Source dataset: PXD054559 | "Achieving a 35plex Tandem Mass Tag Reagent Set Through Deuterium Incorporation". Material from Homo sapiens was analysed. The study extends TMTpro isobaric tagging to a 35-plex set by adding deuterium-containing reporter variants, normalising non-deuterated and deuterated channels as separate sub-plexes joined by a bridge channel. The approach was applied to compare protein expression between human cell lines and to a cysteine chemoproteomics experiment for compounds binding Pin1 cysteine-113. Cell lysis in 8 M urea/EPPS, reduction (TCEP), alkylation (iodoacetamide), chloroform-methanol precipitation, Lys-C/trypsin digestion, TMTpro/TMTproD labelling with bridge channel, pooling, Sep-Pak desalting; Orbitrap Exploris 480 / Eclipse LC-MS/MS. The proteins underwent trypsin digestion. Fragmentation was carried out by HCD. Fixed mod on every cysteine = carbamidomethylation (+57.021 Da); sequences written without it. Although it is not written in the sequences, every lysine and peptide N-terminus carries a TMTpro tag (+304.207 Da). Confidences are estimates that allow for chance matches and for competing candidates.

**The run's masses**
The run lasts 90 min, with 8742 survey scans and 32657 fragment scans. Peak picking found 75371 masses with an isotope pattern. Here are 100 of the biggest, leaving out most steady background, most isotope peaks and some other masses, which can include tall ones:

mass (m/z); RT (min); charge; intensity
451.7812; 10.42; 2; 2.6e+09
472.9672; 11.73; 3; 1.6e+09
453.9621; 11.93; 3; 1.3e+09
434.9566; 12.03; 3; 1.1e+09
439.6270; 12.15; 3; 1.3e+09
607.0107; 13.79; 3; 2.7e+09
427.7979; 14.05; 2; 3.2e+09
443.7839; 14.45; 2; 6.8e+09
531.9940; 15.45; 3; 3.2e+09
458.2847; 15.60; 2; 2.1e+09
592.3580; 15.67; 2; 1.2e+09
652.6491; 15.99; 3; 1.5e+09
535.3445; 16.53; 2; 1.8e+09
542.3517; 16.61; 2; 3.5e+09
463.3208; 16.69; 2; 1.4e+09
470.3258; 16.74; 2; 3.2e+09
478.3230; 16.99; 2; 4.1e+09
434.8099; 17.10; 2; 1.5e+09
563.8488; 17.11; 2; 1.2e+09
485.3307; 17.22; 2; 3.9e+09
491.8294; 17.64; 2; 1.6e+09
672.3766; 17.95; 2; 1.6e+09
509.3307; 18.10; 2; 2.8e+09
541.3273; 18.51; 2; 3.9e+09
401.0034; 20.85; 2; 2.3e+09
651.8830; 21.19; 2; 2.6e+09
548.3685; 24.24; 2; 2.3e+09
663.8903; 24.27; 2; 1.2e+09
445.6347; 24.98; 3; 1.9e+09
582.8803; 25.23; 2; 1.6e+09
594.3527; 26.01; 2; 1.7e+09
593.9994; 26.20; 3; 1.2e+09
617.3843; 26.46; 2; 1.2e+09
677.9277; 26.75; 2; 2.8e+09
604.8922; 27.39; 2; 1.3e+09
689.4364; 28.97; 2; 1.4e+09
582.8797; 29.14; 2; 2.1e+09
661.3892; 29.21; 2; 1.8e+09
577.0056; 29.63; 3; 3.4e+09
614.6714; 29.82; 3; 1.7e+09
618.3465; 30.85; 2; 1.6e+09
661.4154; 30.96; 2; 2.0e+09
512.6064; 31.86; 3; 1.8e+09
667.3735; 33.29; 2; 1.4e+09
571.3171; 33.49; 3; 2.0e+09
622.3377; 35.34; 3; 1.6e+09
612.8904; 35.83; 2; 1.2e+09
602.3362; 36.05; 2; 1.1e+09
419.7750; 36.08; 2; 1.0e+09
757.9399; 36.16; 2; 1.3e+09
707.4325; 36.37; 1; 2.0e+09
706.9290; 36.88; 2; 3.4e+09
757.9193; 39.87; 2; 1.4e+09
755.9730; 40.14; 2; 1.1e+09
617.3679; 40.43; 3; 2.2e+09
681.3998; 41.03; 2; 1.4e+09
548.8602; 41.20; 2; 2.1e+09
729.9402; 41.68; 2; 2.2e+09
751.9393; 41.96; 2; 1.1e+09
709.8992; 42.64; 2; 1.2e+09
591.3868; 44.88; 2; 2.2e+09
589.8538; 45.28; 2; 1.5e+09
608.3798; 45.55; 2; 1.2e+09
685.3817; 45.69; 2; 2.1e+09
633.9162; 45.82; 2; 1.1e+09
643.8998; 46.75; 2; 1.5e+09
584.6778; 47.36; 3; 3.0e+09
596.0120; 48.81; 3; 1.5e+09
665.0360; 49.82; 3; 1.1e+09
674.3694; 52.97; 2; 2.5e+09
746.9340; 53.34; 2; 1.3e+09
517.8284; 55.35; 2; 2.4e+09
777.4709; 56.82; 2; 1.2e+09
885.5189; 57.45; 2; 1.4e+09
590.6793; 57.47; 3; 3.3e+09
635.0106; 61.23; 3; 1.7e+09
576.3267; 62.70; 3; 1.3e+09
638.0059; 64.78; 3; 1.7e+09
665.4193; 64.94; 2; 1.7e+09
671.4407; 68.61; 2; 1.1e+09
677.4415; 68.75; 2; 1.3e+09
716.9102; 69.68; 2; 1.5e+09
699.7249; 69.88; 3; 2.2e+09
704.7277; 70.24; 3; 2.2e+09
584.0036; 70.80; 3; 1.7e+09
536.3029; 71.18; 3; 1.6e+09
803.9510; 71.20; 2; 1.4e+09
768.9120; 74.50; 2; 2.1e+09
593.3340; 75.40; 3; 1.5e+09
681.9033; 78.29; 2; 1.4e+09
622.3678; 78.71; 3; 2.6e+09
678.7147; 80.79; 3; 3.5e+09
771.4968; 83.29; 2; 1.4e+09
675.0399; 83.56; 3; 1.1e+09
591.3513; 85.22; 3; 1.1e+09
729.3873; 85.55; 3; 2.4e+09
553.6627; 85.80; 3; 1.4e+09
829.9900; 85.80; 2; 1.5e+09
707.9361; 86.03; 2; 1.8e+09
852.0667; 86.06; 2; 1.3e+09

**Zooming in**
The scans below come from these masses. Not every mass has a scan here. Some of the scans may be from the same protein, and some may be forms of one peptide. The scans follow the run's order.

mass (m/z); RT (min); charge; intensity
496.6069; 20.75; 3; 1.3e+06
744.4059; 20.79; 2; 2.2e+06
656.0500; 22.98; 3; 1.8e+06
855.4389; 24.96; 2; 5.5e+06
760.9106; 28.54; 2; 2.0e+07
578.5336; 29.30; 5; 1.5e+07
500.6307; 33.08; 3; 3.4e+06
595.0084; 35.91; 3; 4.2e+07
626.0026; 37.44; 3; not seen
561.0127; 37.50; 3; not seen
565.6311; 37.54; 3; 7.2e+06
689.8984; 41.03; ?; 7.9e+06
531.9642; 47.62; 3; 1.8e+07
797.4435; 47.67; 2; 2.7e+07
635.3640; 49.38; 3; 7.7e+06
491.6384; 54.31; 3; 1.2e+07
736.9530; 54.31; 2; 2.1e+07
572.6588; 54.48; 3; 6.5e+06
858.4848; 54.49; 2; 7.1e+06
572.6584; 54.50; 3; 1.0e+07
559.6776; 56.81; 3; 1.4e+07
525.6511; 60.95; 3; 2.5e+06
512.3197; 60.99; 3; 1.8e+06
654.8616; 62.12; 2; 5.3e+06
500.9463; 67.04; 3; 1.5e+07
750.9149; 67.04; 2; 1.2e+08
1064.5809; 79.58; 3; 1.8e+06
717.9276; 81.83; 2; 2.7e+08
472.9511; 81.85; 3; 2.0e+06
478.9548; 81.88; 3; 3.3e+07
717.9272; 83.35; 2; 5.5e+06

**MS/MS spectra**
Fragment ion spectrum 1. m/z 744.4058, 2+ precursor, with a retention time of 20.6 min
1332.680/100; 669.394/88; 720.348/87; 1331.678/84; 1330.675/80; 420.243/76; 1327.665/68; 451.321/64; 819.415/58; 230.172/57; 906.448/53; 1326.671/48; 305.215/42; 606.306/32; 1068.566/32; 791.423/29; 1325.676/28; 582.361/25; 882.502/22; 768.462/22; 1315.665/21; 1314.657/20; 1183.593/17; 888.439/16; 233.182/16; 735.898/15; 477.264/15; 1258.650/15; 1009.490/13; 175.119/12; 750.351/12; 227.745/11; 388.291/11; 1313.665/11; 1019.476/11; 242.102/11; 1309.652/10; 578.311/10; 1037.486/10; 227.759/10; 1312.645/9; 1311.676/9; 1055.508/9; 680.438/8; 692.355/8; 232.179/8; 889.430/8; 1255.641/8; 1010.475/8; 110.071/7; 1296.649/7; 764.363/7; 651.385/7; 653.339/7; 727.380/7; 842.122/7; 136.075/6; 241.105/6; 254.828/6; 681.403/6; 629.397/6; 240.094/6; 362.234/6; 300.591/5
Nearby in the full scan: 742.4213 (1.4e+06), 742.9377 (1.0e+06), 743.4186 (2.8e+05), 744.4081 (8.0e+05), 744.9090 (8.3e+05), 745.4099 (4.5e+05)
Ions assigned: 451.321 [y1+], 582.361 [y2+], 669.394 [y3+], 768.462 [y4+], 882.502 [y5+], 1068.566 [y7+], 420.243 [b1+], 477.264 [b2+], 606.306 [b3+], 720.348 [b4+], 819.415 [b5+], 906.448 [b6+], 1037.486 [b7+], 651.385 [y3-H2O+], 888.439 [b6-H2O+], 889.430 [b6-NH3+], 1019.476 [b7-H2O+], 578.311 [a3+], 692.355 [a4+], 791.423 [a5+], 1009.490 [a7+], 735.898 [precursor-NH3++], 305.215 [intact tag]
ID: DGENVSMK 99%
Protein: Spermatid perinuclear RNA-binding protein (STRBP, Q96SI9)

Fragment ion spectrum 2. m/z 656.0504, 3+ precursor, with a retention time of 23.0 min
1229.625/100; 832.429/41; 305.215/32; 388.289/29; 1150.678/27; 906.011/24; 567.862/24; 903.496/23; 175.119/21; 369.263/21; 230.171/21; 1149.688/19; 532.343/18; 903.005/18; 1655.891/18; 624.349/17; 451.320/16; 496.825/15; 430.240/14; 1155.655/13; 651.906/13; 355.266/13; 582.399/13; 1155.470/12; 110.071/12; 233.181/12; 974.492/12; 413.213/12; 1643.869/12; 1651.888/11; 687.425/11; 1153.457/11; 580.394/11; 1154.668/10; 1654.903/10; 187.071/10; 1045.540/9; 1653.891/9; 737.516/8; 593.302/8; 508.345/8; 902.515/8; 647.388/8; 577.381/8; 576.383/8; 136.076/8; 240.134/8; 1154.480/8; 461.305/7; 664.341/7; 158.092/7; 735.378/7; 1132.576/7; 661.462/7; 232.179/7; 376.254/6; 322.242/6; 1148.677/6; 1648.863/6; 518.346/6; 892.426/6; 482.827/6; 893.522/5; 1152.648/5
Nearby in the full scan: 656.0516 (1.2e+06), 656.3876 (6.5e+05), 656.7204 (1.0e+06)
Ions assigned: 175.119 [y1+], 430.240 [y4+], 593.302 [y5+], 664.341 [y6+], 735.378 [y7+], 832.429 [y8+], 974.492 [y10+], 1045.540 [y11+], 1132.576 [y12+], 1229.625 [y13+], 737.516 [b1+], 369.263 [b1++], 461.305 [b3++], 496.825 [b4++], 532.343 [b5++], 567.862 [b6++], 651.906 [b8++], 687.425 [b9++], 158.092 [y1-NH3+], 413.213 [y4-NH3+], 240.134 [int AAP], 136.076 [immonium Y], 305.215 [intact tag]
ID: KPSAAAPAAYPTGR 99%
Protein: Dual specificity tyrosine-phosphorylation-regulated kinase 2 (DYRK2, Q92630)

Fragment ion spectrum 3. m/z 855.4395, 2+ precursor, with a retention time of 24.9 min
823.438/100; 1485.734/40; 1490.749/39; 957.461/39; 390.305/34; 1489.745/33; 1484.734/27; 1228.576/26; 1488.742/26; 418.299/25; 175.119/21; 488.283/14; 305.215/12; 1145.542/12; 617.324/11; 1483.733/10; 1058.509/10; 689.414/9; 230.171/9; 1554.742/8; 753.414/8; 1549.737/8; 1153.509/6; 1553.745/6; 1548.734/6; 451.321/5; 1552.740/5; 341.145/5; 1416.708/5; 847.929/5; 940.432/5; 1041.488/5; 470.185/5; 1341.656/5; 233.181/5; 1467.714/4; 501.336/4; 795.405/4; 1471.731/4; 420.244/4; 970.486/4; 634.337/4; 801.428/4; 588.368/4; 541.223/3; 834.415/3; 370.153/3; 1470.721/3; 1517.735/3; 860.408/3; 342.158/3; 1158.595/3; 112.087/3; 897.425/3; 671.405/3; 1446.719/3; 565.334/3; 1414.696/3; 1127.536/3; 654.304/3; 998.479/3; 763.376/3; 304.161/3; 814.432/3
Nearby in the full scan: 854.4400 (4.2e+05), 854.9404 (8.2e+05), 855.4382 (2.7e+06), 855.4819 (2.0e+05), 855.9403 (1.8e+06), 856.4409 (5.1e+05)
Ions assigned: 175.119 [y1+], 304.161 [y2+], 488.283 [y4+], 617.324 [y5+], 860.408 [y8+], 957.461 [y9+], 1058.509 [y10+], 1145.542 [y11+], 418.299 [b1+], 565.334 [b2+], 753.414 [b4+], 940.432 [y9-NH3+], 1041.488 [y10-NH3+], 1127.536 [y11-H2O+], 1228.576 [y12-CH4SO+], 501.336 [b2-CH4SO+], 588.368 [b3-CH4SO+], 689.414 [b4-CH4SO+], 1158.595 [b9-CH4SO+], 1517.735 [b12-H2O+], 390.305 [a1+], 823.438 [precursor-CH4SO++], 341.145 [int PGGE], 470.185 [int PGGEE], 541.223 [int PGGEEA], 112.087 [immonium R-NH3], 305.215 [intact tag]
ID: IM[Oxidation]STPGGEEAIER 99%
Protein: Kinesin-like protein KIF1B (KIF1B, O60333)

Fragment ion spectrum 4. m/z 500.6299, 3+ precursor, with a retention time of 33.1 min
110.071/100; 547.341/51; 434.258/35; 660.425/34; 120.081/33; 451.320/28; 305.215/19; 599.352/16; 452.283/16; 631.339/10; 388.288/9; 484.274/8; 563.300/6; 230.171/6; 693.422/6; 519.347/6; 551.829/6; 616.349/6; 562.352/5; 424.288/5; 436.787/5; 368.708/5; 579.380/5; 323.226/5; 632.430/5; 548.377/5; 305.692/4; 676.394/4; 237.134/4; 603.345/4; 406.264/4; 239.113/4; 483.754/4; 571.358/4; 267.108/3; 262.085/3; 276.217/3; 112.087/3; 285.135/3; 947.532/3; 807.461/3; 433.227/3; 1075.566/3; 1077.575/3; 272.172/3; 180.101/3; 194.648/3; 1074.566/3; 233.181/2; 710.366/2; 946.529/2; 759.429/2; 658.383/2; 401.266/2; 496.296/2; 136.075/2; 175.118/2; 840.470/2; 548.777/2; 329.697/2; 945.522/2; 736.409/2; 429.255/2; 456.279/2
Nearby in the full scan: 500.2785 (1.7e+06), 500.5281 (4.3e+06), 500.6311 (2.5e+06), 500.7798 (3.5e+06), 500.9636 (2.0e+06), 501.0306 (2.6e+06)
Ions assigned: 451.320 [y1+], 579.380 [y2+], 693.422 [y3+], 434.258 [b1+], 547.341 [b2+], 660.425 [b3+], 807.461 [b4+], 562.352 [y2-NH3+], 676.394 [y3-NH3+], 406.264 [a1+], 519.347 [a2+], 632.430 [a3+], 305.215 [intact tag]
ID: ELLM[Oxidation]NQK 99%
Protein: Protein FAM107B (FAM107B, Q9H098)

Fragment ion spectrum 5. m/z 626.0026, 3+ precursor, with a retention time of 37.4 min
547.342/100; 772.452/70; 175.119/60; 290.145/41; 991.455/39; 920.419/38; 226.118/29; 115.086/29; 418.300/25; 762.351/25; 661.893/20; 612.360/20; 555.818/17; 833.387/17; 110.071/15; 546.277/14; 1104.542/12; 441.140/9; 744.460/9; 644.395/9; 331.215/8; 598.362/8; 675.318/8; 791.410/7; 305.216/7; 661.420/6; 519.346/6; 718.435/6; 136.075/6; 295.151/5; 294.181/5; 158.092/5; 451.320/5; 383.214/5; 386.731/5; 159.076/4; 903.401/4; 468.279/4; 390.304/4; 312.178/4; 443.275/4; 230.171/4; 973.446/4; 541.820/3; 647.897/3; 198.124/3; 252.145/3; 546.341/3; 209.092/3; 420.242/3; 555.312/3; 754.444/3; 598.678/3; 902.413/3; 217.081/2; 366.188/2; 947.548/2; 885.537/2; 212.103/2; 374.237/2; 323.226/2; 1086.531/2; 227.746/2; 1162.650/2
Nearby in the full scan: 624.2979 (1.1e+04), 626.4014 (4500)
Ions assigned: 175.119 [y1+], 312.178 [y2+], 383.214 [y3+], 546.277 [y4+], 675.318 [y5+], 762.351 [y6+], 833.387 [y7+], 920.419 [y8+], 991.455 [y9+], 1104.542 [y10+], 418.300 [b1+], 547.342 [b2+], 644.395 [b3+], 772.452 [b4+], 885.537 [b5+], 158.092 [y1-NH3+], 295.151 [y2-NH3+], 366.188 [y3-NH3+], 902.413 [y8-H2O+], 903.401 [y8-NH3+], 973.446 [y9-H2O+], 1086.531 [y10-H2O+], 754.444 [b4-H2O+], 390.304 [a1+], 519.346 [a2+], 744.460 [a4+], 159.076 [int AS], 198.124 [int PQ-CO], 217.081 [int SE], 226.118 [int PQ], 110.071 [immonium H], 136.075 [immonium Y], 305.216 [intact tag]
ID: LEPQIASASEYAHR 99%
Protein: Perilipin-3 (PLIN3, O60664)

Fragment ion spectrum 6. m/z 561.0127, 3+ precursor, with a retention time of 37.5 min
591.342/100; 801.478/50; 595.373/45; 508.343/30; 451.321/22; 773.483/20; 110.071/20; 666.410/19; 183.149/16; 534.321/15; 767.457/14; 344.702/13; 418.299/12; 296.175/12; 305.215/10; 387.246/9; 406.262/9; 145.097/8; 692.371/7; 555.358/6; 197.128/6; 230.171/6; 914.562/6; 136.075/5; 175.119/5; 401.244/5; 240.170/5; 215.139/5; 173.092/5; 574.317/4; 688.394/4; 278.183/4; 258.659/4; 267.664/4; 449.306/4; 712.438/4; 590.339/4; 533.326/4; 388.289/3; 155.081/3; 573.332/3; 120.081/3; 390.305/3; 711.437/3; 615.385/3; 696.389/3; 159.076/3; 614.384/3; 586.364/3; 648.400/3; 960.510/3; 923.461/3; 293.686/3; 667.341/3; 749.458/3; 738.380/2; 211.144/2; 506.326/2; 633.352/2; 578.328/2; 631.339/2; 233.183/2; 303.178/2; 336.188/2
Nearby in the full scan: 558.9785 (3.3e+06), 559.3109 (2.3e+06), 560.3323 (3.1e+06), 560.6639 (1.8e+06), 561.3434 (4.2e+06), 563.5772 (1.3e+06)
Ions assigned: 451.321 [y1+], 508.343 [y2+], 595.373 [y3+], 666.410 [y4+], 767.457 [y5+], 406.262 [b1+], 534.321 [b2+], 591.342 [b3+], 688.394 [b4+], 801.478 [b5+], 914.562 [b6+], 648.400 [y4-H2O+], 573.332 [b3-H2O+], 574.317 [b3-NH3+], 506.326 [a2+], 773.483 [a5+], 145.097 [int TA-CO], 155.081 [int GP], 159.076 [int AS], 173.092 [int TA], 183.149 [int PI-CO], 197.128 [int LT-H2O], 211.144 [int PI], 215.139 [int LT], 305.215 [intact tag]
ID: TQGPILTASGK 90%
Protein: Spermatid perinuclear RNA-binding protein (STRBP, Q96SI9)

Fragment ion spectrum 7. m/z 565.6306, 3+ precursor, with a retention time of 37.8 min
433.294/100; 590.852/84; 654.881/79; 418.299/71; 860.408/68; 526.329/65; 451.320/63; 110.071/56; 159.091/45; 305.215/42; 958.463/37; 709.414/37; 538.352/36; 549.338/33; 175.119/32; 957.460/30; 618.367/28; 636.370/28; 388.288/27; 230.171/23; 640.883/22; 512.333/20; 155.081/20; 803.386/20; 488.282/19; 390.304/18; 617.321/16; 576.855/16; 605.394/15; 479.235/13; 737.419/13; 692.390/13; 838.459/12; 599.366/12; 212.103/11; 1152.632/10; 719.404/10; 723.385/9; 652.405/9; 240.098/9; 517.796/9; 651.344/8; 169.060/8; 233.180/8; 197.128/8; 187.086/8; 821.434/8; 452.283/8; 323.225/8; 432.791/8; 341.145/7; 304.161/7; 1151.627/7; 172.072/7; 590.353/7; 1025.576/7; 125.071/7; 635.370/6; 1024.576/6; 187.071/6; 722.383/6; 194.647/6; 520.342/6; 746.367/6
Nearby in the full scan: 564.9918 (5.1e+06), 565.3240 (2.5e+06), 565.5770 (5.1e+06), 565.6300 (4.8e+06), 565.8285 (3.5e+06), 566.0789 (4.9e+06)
Ions assigned: 175.119 [y1+], 304.161 [y2+], 488.282 [y4+], 617.321 [y5+], 746.367 [y6+], 803.386 [y7+], 860.408 [y8+], 957.460 [y9+], 479.235 [y9++], 418.299 [b1+], 549.338 [b2+], 636.370 [b3+], 737.419 [b4+], 719.404 [b4-H2O+], 390.304 [a1+], 212.103 [int PGG], 341.145 [int PGGE], 305.215 [intact tag], 958.463 [y9+ M+1]
ID: IMSTPGGEEAIER via the M+1 peak 99%
Protein: Kinesin-like protein KIF1B (KIF1B, O60333)

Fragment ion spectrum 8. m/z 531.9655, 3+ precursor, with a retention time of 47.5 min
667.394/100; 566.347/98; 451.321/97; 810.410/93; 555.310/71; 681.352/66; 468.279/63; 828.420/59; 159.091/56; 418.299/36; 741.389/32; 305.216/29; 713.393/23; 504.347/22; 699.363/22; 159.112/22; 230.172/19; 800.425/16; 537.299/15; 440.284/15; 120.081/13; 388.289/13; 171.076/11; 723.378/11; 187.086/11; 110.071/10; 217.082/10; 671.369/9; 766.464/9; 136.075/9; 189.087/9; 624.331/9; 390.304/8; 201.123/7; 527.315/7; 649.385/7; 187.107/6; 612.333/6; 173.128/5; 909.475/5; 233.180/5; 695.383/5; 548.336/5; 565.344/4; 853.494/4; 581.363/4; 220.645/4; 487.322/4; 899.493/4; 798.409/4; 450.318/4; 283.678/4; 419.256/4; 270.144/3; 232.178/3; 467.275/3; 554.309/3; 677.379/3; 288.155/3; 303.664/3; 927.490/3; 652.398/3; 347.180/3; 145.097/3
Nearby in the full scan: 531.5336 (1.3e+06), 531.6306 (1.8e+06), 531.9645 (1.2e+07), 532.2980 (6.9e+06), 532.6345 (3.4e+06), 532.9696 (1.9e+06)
Ions assigned: 451.321 [y1+], 566.347 [y2+], 283.678 [y2++], 667.394 [y3+], 766.464 [y4+], 853.494 [y5+], 468.279 [b1+], 555.310 [b2+], 741.389 [b3+], 828.420 [b4+], 927.490 [b5+], 548.336 [y2-H2O+], 649.385 [y3-H2O+], 537.299 [b2-H2O+], 723.378 [b3-H2O+], 810.410 [b4-H2O+], 909.475 [b5-H2O+], 440.284 [a1+], 527.315 [a2+], 713.393 [a3+], 800.425 [a4+], 899.493 [a5+], 159.112 [int SV-CO], 173.128 [int VT-CO], 187.107 [int SV], 189.087 [int TD-CO], 201.123 [int VT], 217.082 [int TD], 270.144 [int SVT-H2O], 288.155 [int SVT], 136.075 [immonium Y], 159.091 [immonium W], 305.216 [intact tag]
ID: YSWSVTDK 99%
Protein: Spermatid perinuclear RNA-binding protein (STRBP, Q96SI9)

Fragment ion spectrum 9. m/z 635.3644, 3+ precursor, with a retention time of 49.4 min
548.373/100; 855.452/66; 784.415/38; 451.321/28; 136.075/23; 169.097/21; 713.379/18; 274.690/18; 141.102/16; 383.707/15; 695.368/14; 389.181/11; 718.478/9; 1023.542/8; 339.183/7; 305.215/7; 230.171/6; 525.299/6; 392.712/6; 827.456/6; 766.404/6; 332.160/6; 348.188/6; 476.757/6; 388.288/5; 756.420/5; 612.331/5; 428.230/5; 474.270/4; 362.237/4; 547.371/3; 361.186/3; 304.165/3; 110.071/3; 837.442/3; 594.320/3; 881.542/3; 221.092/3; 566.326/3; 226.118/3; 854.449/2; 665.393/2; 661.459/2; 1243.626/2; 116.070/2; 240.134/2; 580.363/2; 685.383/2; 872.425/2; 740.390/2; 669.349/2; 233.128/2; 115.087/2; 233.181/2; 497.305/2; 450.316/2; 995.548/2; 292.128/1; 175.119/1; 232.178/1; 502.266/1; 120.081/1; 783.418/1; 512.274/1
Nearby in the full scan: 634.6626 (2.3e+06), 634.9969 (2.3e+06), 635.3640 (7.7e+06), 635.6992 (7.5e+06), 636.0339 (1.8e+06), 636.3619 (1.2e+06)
Ions assigned: 451.321 [y1+], 548.373 [y2+], 274.690 [y2++], 661.459 [y3+], 718.478 [y4+], 881.542 [y5+], 362.237 [b1+], 525.299 [b2+], 612.331 [b3+], 713.379 [b4+], 784.415 [b5+], 855.452 [b6+], 1023.542 [b8+], 1243.626 [b10+], 594.320 [b3-H2O+], 695.368 [b4-H2O+], 766.404 [b5-H2O+], 837.442 [b6-H2O+], 497.305 [a2+], 685.383 [a4+], 756.420 [a5+], 827.456 [a6+], 995.548 [a8+], 141.102 [int AP-CO], 169.097 [int AP], 221.092 [int YG], 240.134 [int AAP], 292.128 [int AYG], 332.160 [int PAY], 389.181 [int PAYG], 502.266 [int PAYGL], 136.075 [immonium Y], 305.215 [intact tag]
ID: GYSTAAPAYGLPK 99%
Protein: Spermatid perinuclear RNA-binding protein (STRBP, Q96SI9)

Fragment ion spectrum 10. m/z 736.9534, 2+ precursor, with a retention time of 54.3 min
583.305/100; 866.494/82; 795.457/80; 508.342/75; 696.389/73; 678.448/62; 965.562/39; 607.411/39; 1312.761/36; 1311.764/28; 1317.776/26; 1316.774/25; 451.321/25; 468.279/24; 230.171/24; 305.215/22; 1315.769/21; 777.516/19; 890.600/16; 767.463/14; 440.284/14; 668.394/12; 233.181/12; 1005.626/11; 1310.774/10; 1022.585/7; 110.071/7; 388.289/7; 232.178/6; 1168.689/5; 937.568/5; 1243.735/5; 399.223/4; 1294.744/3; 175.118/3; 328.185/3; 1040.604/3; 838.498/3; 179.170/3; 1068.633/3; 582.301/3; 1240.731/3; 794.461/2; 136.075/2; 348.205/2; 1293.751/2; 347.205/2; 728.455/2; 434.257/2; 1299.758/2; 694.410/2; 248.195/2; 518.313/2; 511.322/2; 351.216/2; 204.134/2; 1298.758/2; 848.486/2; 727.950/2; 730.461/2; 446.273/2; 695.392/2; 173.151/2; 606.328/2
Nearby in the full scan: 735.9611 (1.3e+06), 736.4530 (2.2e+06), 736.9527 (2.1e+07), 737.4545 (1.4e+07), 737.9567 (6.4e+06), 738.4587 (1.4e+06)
Ions assigned: 451.321 [y1+], 508.342 [y2+], 607.411 [y3+], 678.448 [y4+], 777.516 [y5+], 890.600 [y6+], 1005.626 [y7+], 468.279 [b1+], 583.305 [b2+], 696.389 [b3+], 795.457 [b4+], 866.494 [b5+], 965.562 [b6+], 1022.585 [b7+], 848.486 [b5-H2O+], 440.284 [a1+], 668.394 [a3+], 767.463 [a4+], 838.498 [a5+], 937.568 [a6+], 727.950 [precursor-H2O++], 328.185 [int DLV], 399.223 [int DLVA], 136.075 [immonium Y], 305.215 [intact tag], 728.455 [precursor-H2O++ M+1]
ID: YDLVAVGK 99%
Protein: GPI-anchor transamidase component GPAA1 (GPAA1, O43292)

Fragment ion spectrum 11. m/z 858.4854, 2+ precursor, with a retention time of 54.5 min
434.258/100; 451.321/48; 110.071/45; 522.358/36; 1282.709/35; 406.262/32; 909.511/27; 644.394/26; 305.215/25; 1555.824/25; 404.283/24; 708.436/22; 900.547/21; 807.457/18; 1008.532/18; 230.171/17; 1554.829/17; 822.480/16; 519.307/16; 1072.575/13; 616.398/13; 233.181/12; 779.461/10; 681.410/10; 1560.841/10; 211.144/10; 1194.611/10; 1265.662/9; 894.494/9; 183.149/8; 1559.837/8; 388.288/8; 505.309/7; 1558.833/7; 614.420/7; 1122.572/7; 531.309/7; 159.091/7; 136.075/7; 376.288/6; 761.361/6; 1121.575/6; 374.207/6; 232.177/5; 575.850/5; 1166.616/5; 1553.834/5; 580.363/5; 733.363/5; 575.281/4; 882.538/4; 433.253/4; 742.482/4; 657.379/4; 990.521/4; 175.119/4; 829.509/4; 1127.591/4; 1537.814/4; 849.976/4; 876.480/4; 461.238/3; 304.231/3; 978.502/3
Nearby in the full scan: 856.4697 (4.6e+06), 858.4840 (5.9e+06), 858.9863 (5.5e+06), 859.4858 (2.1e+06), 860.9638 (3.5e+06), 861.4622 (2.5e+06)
Ions assigned: 451.321 [y1+], 522.358 [y2+], 708.436 [y3+], 822.480 [y4+], 909.511 [y5+], 1072.575 [y6+], 1282.709 [y8+], 434.258 [b1+], 531.309 [b2+], 644.394 [b3+], 807.457 [b4+], 894.494 [b5+], 1008.532 [b6+], 1194.611 [b7+], 876.480 [b5-H2O+], 990.521 [b6-H2O+], 406.262 [a1+], 616.398 [a3+], 779.461 [a4+], 1166.616 [a7+], 849.976 [precursor-NH3++], 183.149 [int PL-CO], 211.144 [int PL], 374.207 [int PLY], 461.238 [int PLYS], 575.281 [int PLYSN], 761.361 [int PLYSNW], 136.075 [immonium Y], 159.091 [immonium W], 305.215 [intact tag]
ID: EPLYSNWAK 99%
Protein: Kinesin-like protein KIF1B (KIF1B, O60333)

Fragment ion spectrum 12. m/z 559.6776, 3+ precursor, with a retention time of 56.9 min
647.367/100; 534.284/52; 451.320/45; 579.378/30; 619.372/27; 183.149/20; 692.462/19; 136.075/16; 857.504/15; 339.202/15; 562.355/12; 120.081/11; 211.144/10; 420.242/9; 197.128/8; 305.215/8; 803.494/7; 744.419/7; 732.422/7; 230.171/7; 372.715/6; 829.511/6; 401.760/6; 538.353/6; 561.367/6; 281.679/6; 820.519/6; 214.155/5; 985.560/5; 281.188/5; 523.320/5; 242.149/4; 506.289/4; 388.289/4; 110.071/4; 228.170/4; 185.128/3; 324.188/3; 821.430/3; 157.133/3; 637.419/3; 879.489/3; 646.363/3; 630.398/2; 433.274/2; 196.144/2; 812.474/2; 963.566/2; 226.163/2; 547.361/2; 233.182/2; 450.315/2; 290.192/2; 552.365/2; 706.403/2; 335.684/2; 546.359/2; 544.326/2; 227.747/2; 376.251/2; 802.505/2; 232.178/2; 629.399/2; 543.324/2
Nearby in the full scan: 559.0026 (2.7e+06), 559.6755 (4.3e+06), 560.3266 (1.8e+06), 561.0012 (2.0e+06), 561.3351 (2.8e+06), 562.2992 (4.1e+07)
Ions assigned: 451.320 [y1+], 226.163 [y1++], 579.378 [y2+], 290.192 [y2++], 692.462 [y3+], 820.519 [y4+], 629.399 [y8++], 420.242 [b1+], 534.284 [b2+], 647.367 [b3+], 744.419 [b4+], 857.504 [b5+], 985.560 [b6+], 561.367 [y2-H2O+], 562.355 [y2-NH3+], 281.679 [y2-NH3++], 802.505 [y4-H2O+], 803.494 [y4-NH3+], 506.289 [a2+], 619.372 [a3+], 829.511 [a5+], 183.149 [int LP-CO], 211.144 [int LP], 214.155 [int IQ-CO], 242.149 [int IQ], 339.202 [int PIQ], 305.215 [intact tag]
ID: DNLPIQIQK 99%
Protein: Spermatid perinuclear RNA-binding protein (STRBP, Q96SI9)

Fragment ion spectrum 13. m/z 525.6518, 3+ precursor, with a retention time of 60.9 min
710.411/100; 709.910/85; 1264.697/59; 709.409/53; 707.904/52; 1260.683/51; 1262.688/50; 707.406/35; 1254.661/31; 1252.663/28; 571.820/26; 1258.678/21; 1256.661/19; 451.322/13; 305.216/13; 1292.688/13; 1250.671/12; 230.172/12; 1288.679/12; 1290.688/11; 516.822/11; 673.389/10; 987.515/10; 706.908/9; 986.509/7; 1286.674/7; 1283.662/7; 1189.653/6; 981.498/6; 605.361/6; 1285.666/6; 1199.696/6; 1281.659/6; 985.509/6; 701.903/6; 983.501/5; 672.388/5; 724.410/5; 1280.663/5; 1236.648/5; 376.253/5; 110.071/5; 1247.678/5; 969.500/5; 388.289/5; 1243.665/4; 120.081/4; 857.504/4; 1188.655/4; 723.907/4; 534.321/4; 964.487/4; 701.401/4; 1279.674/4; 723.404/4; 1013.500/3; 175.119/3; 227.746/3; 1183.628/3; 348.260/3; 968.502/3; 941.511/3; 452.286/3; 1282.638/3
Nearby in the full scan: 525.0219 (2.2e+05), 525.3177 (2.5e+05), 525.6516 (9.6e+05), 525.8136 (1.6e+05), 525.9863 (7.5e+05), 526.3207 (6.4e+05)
Ions assigned: nothing assigned
ID: unknown

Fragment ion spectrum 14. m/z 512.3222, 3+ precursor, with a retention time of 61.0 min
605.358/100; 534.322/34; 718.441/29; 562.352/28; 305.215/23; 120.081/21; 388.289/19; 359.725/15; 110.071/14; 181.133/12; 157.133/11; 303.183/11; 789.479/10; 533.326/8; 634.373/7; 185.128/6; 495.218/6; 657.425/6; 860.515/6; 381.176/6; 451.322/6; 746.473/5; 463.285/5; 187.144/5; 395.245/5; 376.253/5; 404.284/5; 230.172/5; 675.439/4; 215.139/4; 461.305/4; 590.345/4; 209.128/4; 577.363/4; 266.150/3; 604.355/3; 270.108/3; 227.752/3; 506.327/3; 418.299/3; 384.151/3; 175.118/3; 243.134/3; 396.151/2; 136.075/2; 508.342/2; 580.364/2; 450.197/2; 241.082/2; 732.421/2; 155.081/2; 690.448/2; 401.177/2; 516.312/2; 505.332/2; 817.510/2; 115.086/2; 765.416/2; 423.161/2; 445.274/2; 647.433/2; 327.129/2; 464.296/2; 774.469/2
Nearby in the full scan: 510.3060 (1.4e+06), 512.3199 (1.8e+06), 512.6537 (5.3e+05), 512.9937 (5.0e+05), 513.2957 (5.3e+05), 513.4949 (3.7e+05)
Ions assigned: 451.322 [y1+], 562.352 [y2+], 675.439 [y3+], 746.473 [y4+], 817.510 [y5+], 376.253 [b1+], 463.285 [b2+], 534.322 [b3+], 605.358 [b4+], 718.441 [b5+], 789.479 [b6+], 860.515 [b7+], 657.425 [y3-H2O+], 445.274 [b2-H2O+], 516.312 [b3-H2O+], 506.327 [a3+], 577.363 [a4+], 690.448 [a5+], 157.133 [int AL-CO], 185.128 [int AL], 305.215 [intact tag]
ID: ASAALAALE[Dehydrated]K 85%
Protein: Spermatid perinuclear RNA-binding protein (STRBP, Q96SI9)

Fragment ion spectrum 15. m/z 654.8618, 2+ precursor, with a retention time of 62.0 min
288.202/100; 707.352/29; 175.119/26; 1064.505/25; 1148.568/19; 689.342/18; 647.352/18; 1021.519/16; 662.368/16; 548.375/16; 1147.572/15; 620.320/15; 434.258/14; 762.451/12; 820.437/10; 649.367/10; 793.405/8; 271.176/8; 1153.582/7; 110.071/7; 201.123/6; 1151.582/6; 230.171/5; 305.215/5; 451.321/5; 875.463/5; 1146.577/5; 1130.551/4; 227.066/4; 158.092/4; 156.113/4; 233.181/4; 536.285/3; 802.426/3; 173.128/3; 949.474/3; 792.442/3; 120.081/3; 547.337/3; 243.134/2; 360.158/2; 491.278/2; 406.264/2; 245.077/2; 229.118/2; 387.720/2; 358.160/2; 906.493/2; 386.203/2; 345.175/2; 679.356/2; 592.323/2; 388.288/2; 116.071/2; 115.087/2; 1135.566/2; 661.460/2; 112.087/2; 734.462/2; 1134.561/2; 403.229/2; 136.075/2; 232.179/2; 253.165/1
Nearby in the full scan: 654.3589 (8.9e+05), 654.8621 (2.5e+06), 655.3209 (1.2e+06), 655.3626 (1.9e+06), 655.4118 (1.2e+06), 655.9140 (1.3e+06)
Ions assigned: 175.119 [y1+], 288.202 [y2+], 403.229 [y3+], 647.352 [y5+], 875.463 [y7+], 434.258 [b1+], 547.337 [b2+], 662.368 [b3+], 793.405 [b4+], 906.493 [b5+], 1021.519 [b6+], 158.092 [y1-NH3+], 271.176 [y2-NH3+], 386.203 [y3-NH3+], 406.264 [a1+], 201.123 [int LD-CO], 229.118 [int LD], 360.158 [int LDM], 112.087 [immonium R-NH3], 305.215 [intact tag]
ID: ELDMLDIR 80% or EIDMLDIR 20%
Protein: Annexin A6 (ANXA6, P08133) (or a close relative)

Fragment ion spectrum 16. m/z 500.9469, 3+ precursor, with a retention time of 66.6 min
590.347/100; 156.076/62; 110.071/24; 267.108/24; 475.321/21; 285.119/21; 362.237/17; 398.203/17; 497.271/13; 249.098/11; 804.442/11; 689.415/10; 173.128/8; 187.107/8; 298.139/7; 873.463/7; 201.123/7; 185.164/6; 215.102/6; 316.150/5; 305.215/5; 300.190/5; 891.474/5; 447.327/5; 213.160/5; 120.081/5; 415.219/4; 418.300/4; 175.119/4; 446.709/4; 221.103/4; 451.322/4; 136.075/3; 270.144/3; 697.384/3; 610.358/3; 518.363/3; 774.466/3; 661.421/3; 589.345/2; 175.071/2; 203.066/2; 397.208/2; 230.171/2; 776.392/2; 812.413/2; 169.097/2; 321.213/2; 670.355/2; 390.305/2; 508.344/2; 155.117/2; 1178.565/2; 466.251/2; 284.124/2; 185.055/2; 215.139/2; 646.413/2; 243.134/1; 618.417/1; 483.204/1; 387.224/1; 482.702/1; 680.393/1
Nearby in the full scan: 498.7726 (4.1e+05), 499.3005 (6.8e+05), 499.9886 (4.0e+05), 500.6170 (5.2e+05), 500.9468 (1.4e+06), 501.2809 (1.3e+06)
Ions assigned: 156.076 [y1+], 285.119 [y2+], 398.203 [y3+], 497.271 [y4+], 610.358 [y5+], 697.384 [y6+], 812.413 [y7+], 362.237 [b1+], 475.321 [b2+], 590.347 [b3+], 689.415 [b4+], 804.442 [b5+], 891.474 [b6+], 267.108 [y2-H2O+], 873.463 [b6-H2O+], 447.327 [a2+], 661.421 [a4+], 173.128 [int SL-CO], 175.071 [int DS-CO], 185.055 [int DS-H2O], 185.164 [int LV-CO], 187.107 [int DV-CO], 201.123 [int SL], 203.066 [int DS], 213.160 [int LV], 215.102 [int DV], 215.139 [int IE-CO], 243.134 [int IE], 298.139 [int DSL-H2O], 300.190 [int SLV], 316.150 [int DSL], 415.219 [int VDSL], 110.071 [immonium H], 305.215 [intact tag]
ID: GLDVDSLVIEH 99%
Protein: Large ribosomal subunit protein uL22 (RPL17, P18621)

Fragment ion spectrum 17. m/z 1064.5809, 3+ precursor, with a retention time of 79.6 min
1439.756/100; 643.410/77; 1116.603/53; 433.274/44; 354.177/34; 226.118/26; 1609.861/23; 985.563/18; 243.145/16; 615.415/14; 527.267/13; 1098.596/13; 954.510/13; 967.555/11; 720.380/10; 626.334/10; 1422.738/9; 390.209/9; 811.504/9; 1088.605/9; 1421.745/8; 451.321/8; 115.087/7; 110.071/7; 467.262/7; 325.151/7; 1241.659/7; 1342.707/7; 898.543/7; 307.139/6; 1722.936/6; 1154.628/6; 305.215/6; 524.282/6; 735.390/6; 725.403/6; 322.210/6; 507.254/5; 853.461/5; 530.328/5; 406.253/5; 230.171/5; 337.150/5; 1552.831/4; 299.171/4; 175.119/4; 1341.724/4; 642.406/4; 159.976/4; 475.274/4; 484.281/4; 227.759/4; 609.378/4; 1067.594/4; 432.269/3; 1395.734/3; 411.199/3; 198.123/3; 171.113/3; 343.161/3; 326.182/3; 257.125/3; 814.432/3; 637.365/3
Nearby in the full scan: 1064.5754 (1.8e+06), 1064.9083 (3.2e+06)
Ions assigned: 175.119 [y1+], 390.209 [y4+], 527.267 [y5+], 626.334 [y6+], 725.403 [y7+], 853.461 [y8+], 954.510 [y9+], 1067.594 [y10+], 1154.628 [y11+], 1241.659 [y12+], 1342.707 [y13+], 1439.756 [y14+], 720.380 [y14++], 1552.831 [y15+], 1609.861 [y16+], 1722.936 [y17+], 433.274 [b1+], 530.328 [b2+], 643.410 [b3+], 811.504 [b5+], 985.563 [b7+], 1116.603 [b8+], 1341.724 [b10+], 1421.745 [y14-H2O+], 1422.738 [y14-NH3+], 967.555 [b7-H2O+], 1098.596 [b8-H2O+], 615.415 [a3+], 1088.605 [a8+], 171.113 [int IG], 198.123 [int PQ-CO], 226.118 [int PQ], 257.125 [int QQ], 299.171 [int QIG], 343.161 [int PASS], 354.177 [int PQQ], 467.262 [int PQQI], 524.282 [int PQQIG], 637.365 [int PQQIGI], 110.071 [immonium H], 305.215 [intact tag]
ID: QPIPASSMPQQIGIPTSSLTQVVHSAGR 99%
Protein: Serine/threonine-protein kinase WNK1 (WNK1, Q9H4A3)

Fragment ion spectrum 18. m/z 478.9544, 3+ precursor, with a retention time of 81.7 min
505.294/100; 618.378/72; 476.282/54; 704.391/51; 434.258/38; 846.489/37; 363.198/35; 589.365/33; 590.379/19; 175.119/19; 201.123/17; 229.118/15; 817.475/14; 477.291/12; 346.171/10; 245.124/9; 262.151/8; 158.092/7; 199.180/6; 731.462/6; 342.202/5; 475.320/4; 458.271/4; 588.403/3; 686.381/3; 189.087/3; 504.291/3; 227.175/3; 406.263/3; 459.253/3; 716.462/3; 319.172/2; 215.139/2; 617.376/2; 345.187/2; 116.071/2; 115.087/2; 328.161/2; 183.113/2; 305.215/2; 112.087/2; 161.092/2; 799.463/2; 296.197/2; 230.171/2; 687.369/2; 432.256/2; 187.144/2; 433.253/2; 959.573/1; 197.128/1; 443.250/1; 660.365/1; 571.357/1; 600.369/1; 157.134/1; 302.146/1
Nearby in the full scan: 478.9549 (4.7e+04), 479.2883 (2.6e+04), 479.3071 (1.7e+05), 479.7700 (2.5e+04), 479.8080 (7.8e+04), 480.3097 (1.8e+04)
Ions assigned: 175.119 [y1+], 262.151 [y2+], 363.198 [y3+], 476.282 [y4+], 589.365 [y5+], 704.391 [y6+], 817.475 [y7+], 434.258 [b1+], 505.294 [b2+], 618.378 [b3+], 731.462 [b4+], 846.489 [b5+], 959.573 [b6+], 158.092 [y1-NH3+], 245.124 [y2-NH3+], 345.187 [y3-H2O+], 346.171 [y3-NH3+], 458.271 [y4-H2O+], 459.253 [y4-NH3+], 571.357 [y5-H2O+], 686.381 [y6-H2O+], 687.369 [y6-NH3+], 799.463 [y7-H2O+], 600.369 [b3-H2O+], 406.263 [a1+], 590.379 [a3+], 161.092 [int TS-CO], 187.144 [int IT-CO], 189.087 [int TS], 197.128 [int IT-H2O], 199.180 [int IL-CO], 201.123 [int LD-CO], 215.139 [int IT], 227.175 [int IL], 229.118 [int LD], 342.202 [int ILD], 443.250 [int DIIT], 112.087 [immonium R-NH3], 305.215 [intact tag]
ID: EAILDIITSR 99%
Protein: Annexin A6 (ANXA6, P08133)

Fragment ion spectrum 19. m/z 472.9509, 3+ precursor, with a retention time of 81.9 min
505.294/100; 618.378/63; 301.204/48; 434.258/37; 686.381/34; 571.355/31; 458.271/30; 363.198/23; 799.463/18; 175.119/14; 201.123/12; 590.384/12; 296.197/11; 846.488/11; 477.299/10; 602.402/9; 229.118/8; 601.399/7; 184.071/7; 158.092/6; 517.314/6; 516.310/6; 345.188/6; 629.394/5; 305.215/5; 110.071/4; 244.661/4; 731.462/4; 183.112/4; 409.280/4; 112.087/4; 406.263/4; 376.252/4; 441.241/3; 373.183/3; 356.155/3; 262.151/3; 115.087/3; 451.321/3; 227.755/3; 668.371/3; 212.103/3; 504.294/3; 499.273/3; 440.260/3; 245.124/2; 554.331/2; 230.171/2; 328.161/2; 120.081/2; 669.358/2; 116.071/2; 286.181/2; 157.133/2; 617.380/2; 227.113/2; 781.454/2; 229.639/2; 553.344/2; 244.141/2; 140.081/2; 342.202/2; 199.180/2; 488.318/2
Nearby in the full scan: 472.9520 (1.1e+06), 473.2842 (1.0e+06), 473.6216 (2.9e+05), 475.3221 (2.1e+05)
Compared with scan 18, this peptide measures about 18.01 Da lighter. Shared peaks include scan 18's b1+, b2+, b3+, b4+, b5+, y1+ and y2+. Shifted by that mass: that scan's y3+ to 345.188, y4+ to 458.271, y5+ to 571.355, y6+ to 686.381, y7+ to 799.463.
Ions assigned: 175.119 [y1+], 262.151 [y2+], 345.188 [y3+], 458.271 [y4+], 229.639 [y4++], 571.355 [y5+], 286.181 [y5++], 686.381 [y6+], 799.463 [y7+], 434.258 [b1+], 505.294 [b2+], 618.378 [b3+], 731.462 [b4+], 846.488 [b5+], 158.092 [y1-NH3+], 244.141 [y2-H2O+], 245.124 [y2-NH3+], 328.161 [y3-NH3+], 440.260 [y4-H2O+], 441.241 [y4-NH3+], 553.344 [y5-H2O+], 554.331 [y5-NH3+], 668.371 [y6-H2O+], 669.358 [y6-NH3+], 781.454 [y7-H2O+], 406.263 [a1+], 477.299 [a2+], 590.384 [a3+], 201.123 [int LD-CO], 229.118 [int LD], 342.202 [int ILD], 112.087 [immonium R-NH3], 305.215 [intact tag]
ID: EAILDIIT[Dehydrated]SR 75% or EAILDIITS[Dehydrated]R 15%
Protein: Annexin A6 (ANXA6, P08133)

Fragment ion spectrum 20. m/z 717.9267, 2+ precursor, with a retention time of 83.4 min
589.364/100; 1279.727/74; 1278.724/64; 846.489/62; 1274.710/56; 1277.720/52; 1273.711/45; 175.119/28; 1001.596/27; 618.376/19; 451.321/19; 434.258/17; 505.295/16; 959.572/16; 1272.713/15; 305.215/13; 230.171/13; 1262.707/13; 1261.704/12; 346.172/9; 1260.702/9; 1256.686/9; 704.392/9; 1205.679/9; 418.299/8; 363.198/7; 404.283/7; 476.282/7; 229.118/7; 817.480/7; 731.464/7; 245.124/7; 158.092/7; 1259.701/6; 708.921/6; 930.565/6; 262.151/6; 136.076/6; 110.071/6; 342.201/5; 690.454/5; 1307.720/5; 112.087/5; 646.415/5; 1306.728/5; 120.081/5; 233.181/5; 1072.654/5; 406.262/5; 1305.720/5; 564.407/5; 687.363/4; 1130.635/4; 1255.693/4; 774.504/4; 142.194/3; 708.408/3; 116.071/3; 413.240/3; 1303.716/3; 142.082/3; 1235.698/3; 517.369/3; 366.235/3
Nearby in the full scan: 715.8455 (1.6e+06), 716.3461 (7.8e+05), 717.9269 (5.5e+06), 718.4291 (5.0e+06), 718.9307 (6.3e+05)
The same neutral mass as scan 18, in a different charge state, but 2 min later. Recurring here: that scan's b6+, y1+, y2+, y3+, y4+, y5+, y6+ and y7+.
Ions assigned: 175.119 [y1+], 262.151 [y2+], 363.198 [y3+], 476.282 [y4+], 589.364 [y5+], 704.392 [y6+], 817.480 [y7+], 930.565 [y8+], 1001.596 [y9+], 434.258 [b1+], 505.295 [b2+], 618.376 [b3+], 731.464 [b4+], 846.489 [b5+], 959.572 [b6+], 1072.654 [b7+], 158.092 [y1-NH3+], 245.124 [y2-NH3+], 346.172 [y3-NH3+], 687.363 [y6-NH3+], 406.262 [a1+], 708.921 [precursor-H2O++], 229.118 [int LD], 342.201 [int ILD], 413.240 [int AILD], 112.087 [immonium R-NH3], 305.215 [intact tag]
ID: EAILDIITSR 99%
Protein: Annexin A6 (ANXA6, P08133)

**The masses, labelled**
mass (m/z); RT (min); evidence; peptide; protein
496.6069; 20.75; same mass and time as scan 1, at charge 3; DGENVSMK; STRBP
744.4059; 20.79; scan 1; DGENVSMK; STRBP
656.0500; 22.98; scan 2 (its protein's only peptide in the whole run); KPSAAAPAAYPTGR; DYRK2 (rests on one peptide)
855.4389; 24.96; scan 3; IM[Oxidation]STPGGEEAIER; KIF1B
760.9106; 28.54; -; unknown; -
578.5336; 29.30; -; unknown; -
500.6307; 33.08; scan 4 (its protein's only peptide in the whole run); ELLM[Oxidation]NQK; FAM107B (rests on one peptide)
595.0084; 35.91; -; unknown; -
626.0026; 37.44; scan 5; LEPQIASASEYAHR; PLIN3
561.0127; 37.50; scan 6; TQGPILTASGK; STRBP
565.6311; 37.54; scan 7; IMSTPGGEEAIER via the M+1 peak; KIF1B
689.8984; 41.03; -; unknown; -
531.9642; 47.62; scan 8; YSWSVTDK; STRBP
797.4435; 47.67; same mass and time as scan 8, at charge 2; YSWSVTDK; STRBP
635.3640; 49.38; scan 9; GYSTAAPAYGLPK; STRBP
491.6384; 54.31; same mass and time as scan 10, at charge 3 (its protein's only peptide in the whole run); YDLVAVGK; GPAA1 (rests on one peptide)
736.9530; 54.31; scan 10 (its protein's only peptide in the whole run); YDLVAVGK; GPAA1 (rests on one peptide)
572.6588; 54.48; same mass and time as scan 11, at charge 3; EPLYSNWAK; KIF1B
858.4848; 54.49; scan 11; EPLYSNWAK; KIF1B
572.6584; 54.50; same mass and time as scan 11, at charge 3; EPLYSNWAK; KIF1B
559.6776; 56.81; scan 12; DNLPIQIQK; STRBP
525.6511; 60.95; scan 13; unknown; -
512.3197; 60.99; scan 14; ASAALAALE[Dehydrated]K; STRBP
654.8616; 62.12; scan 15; ELDMLDIR (I or L uncertain); ANXA6 (or a close relative)
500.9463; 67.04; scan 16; GLDVDSLVIEH; RPL17
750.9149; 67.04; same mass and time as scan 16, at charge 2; GLDVDSLVIEH; RPL17
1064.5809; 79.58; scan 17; QPIPASSMPQQIGIPTSSLTQVVHSAGR; WNK1
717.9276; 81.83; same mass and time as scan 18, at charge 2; EAILDIITSR; ANXA6
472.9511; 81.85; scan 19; EAILDIIT[Dehydrated]SR (site uncertain); ANXA6
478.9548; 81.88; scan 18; EAILDIITSR; ANXA6
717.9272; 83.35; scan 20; EAILDIITSR; ANXA6

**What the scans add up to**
- Scans 1, 6, 8, 9, 12 and 14: 6 peptides of Spermatid perinuclear RNA-binding protein (STRBP, Q96SI9). These scans cover residues 123-131, 177-184, 340-347, 502-512, 564-573 and 639-651 of its 672 residues.
- Scans 3, 7 and 11: 2 peptides of Kinesin-like protein KIF1B (KIF1B, O60333). These scans cover residues 464-476 and 1712-1720 of its 1816 residues.
- Scans 15, 18, 19 and 20: 2 peptides of Annexin A6 (ANXA6, P08133). These scans cover residues 41-50 and 283-290 of its 673 residues. 1 of the peptides could also come from a close relative.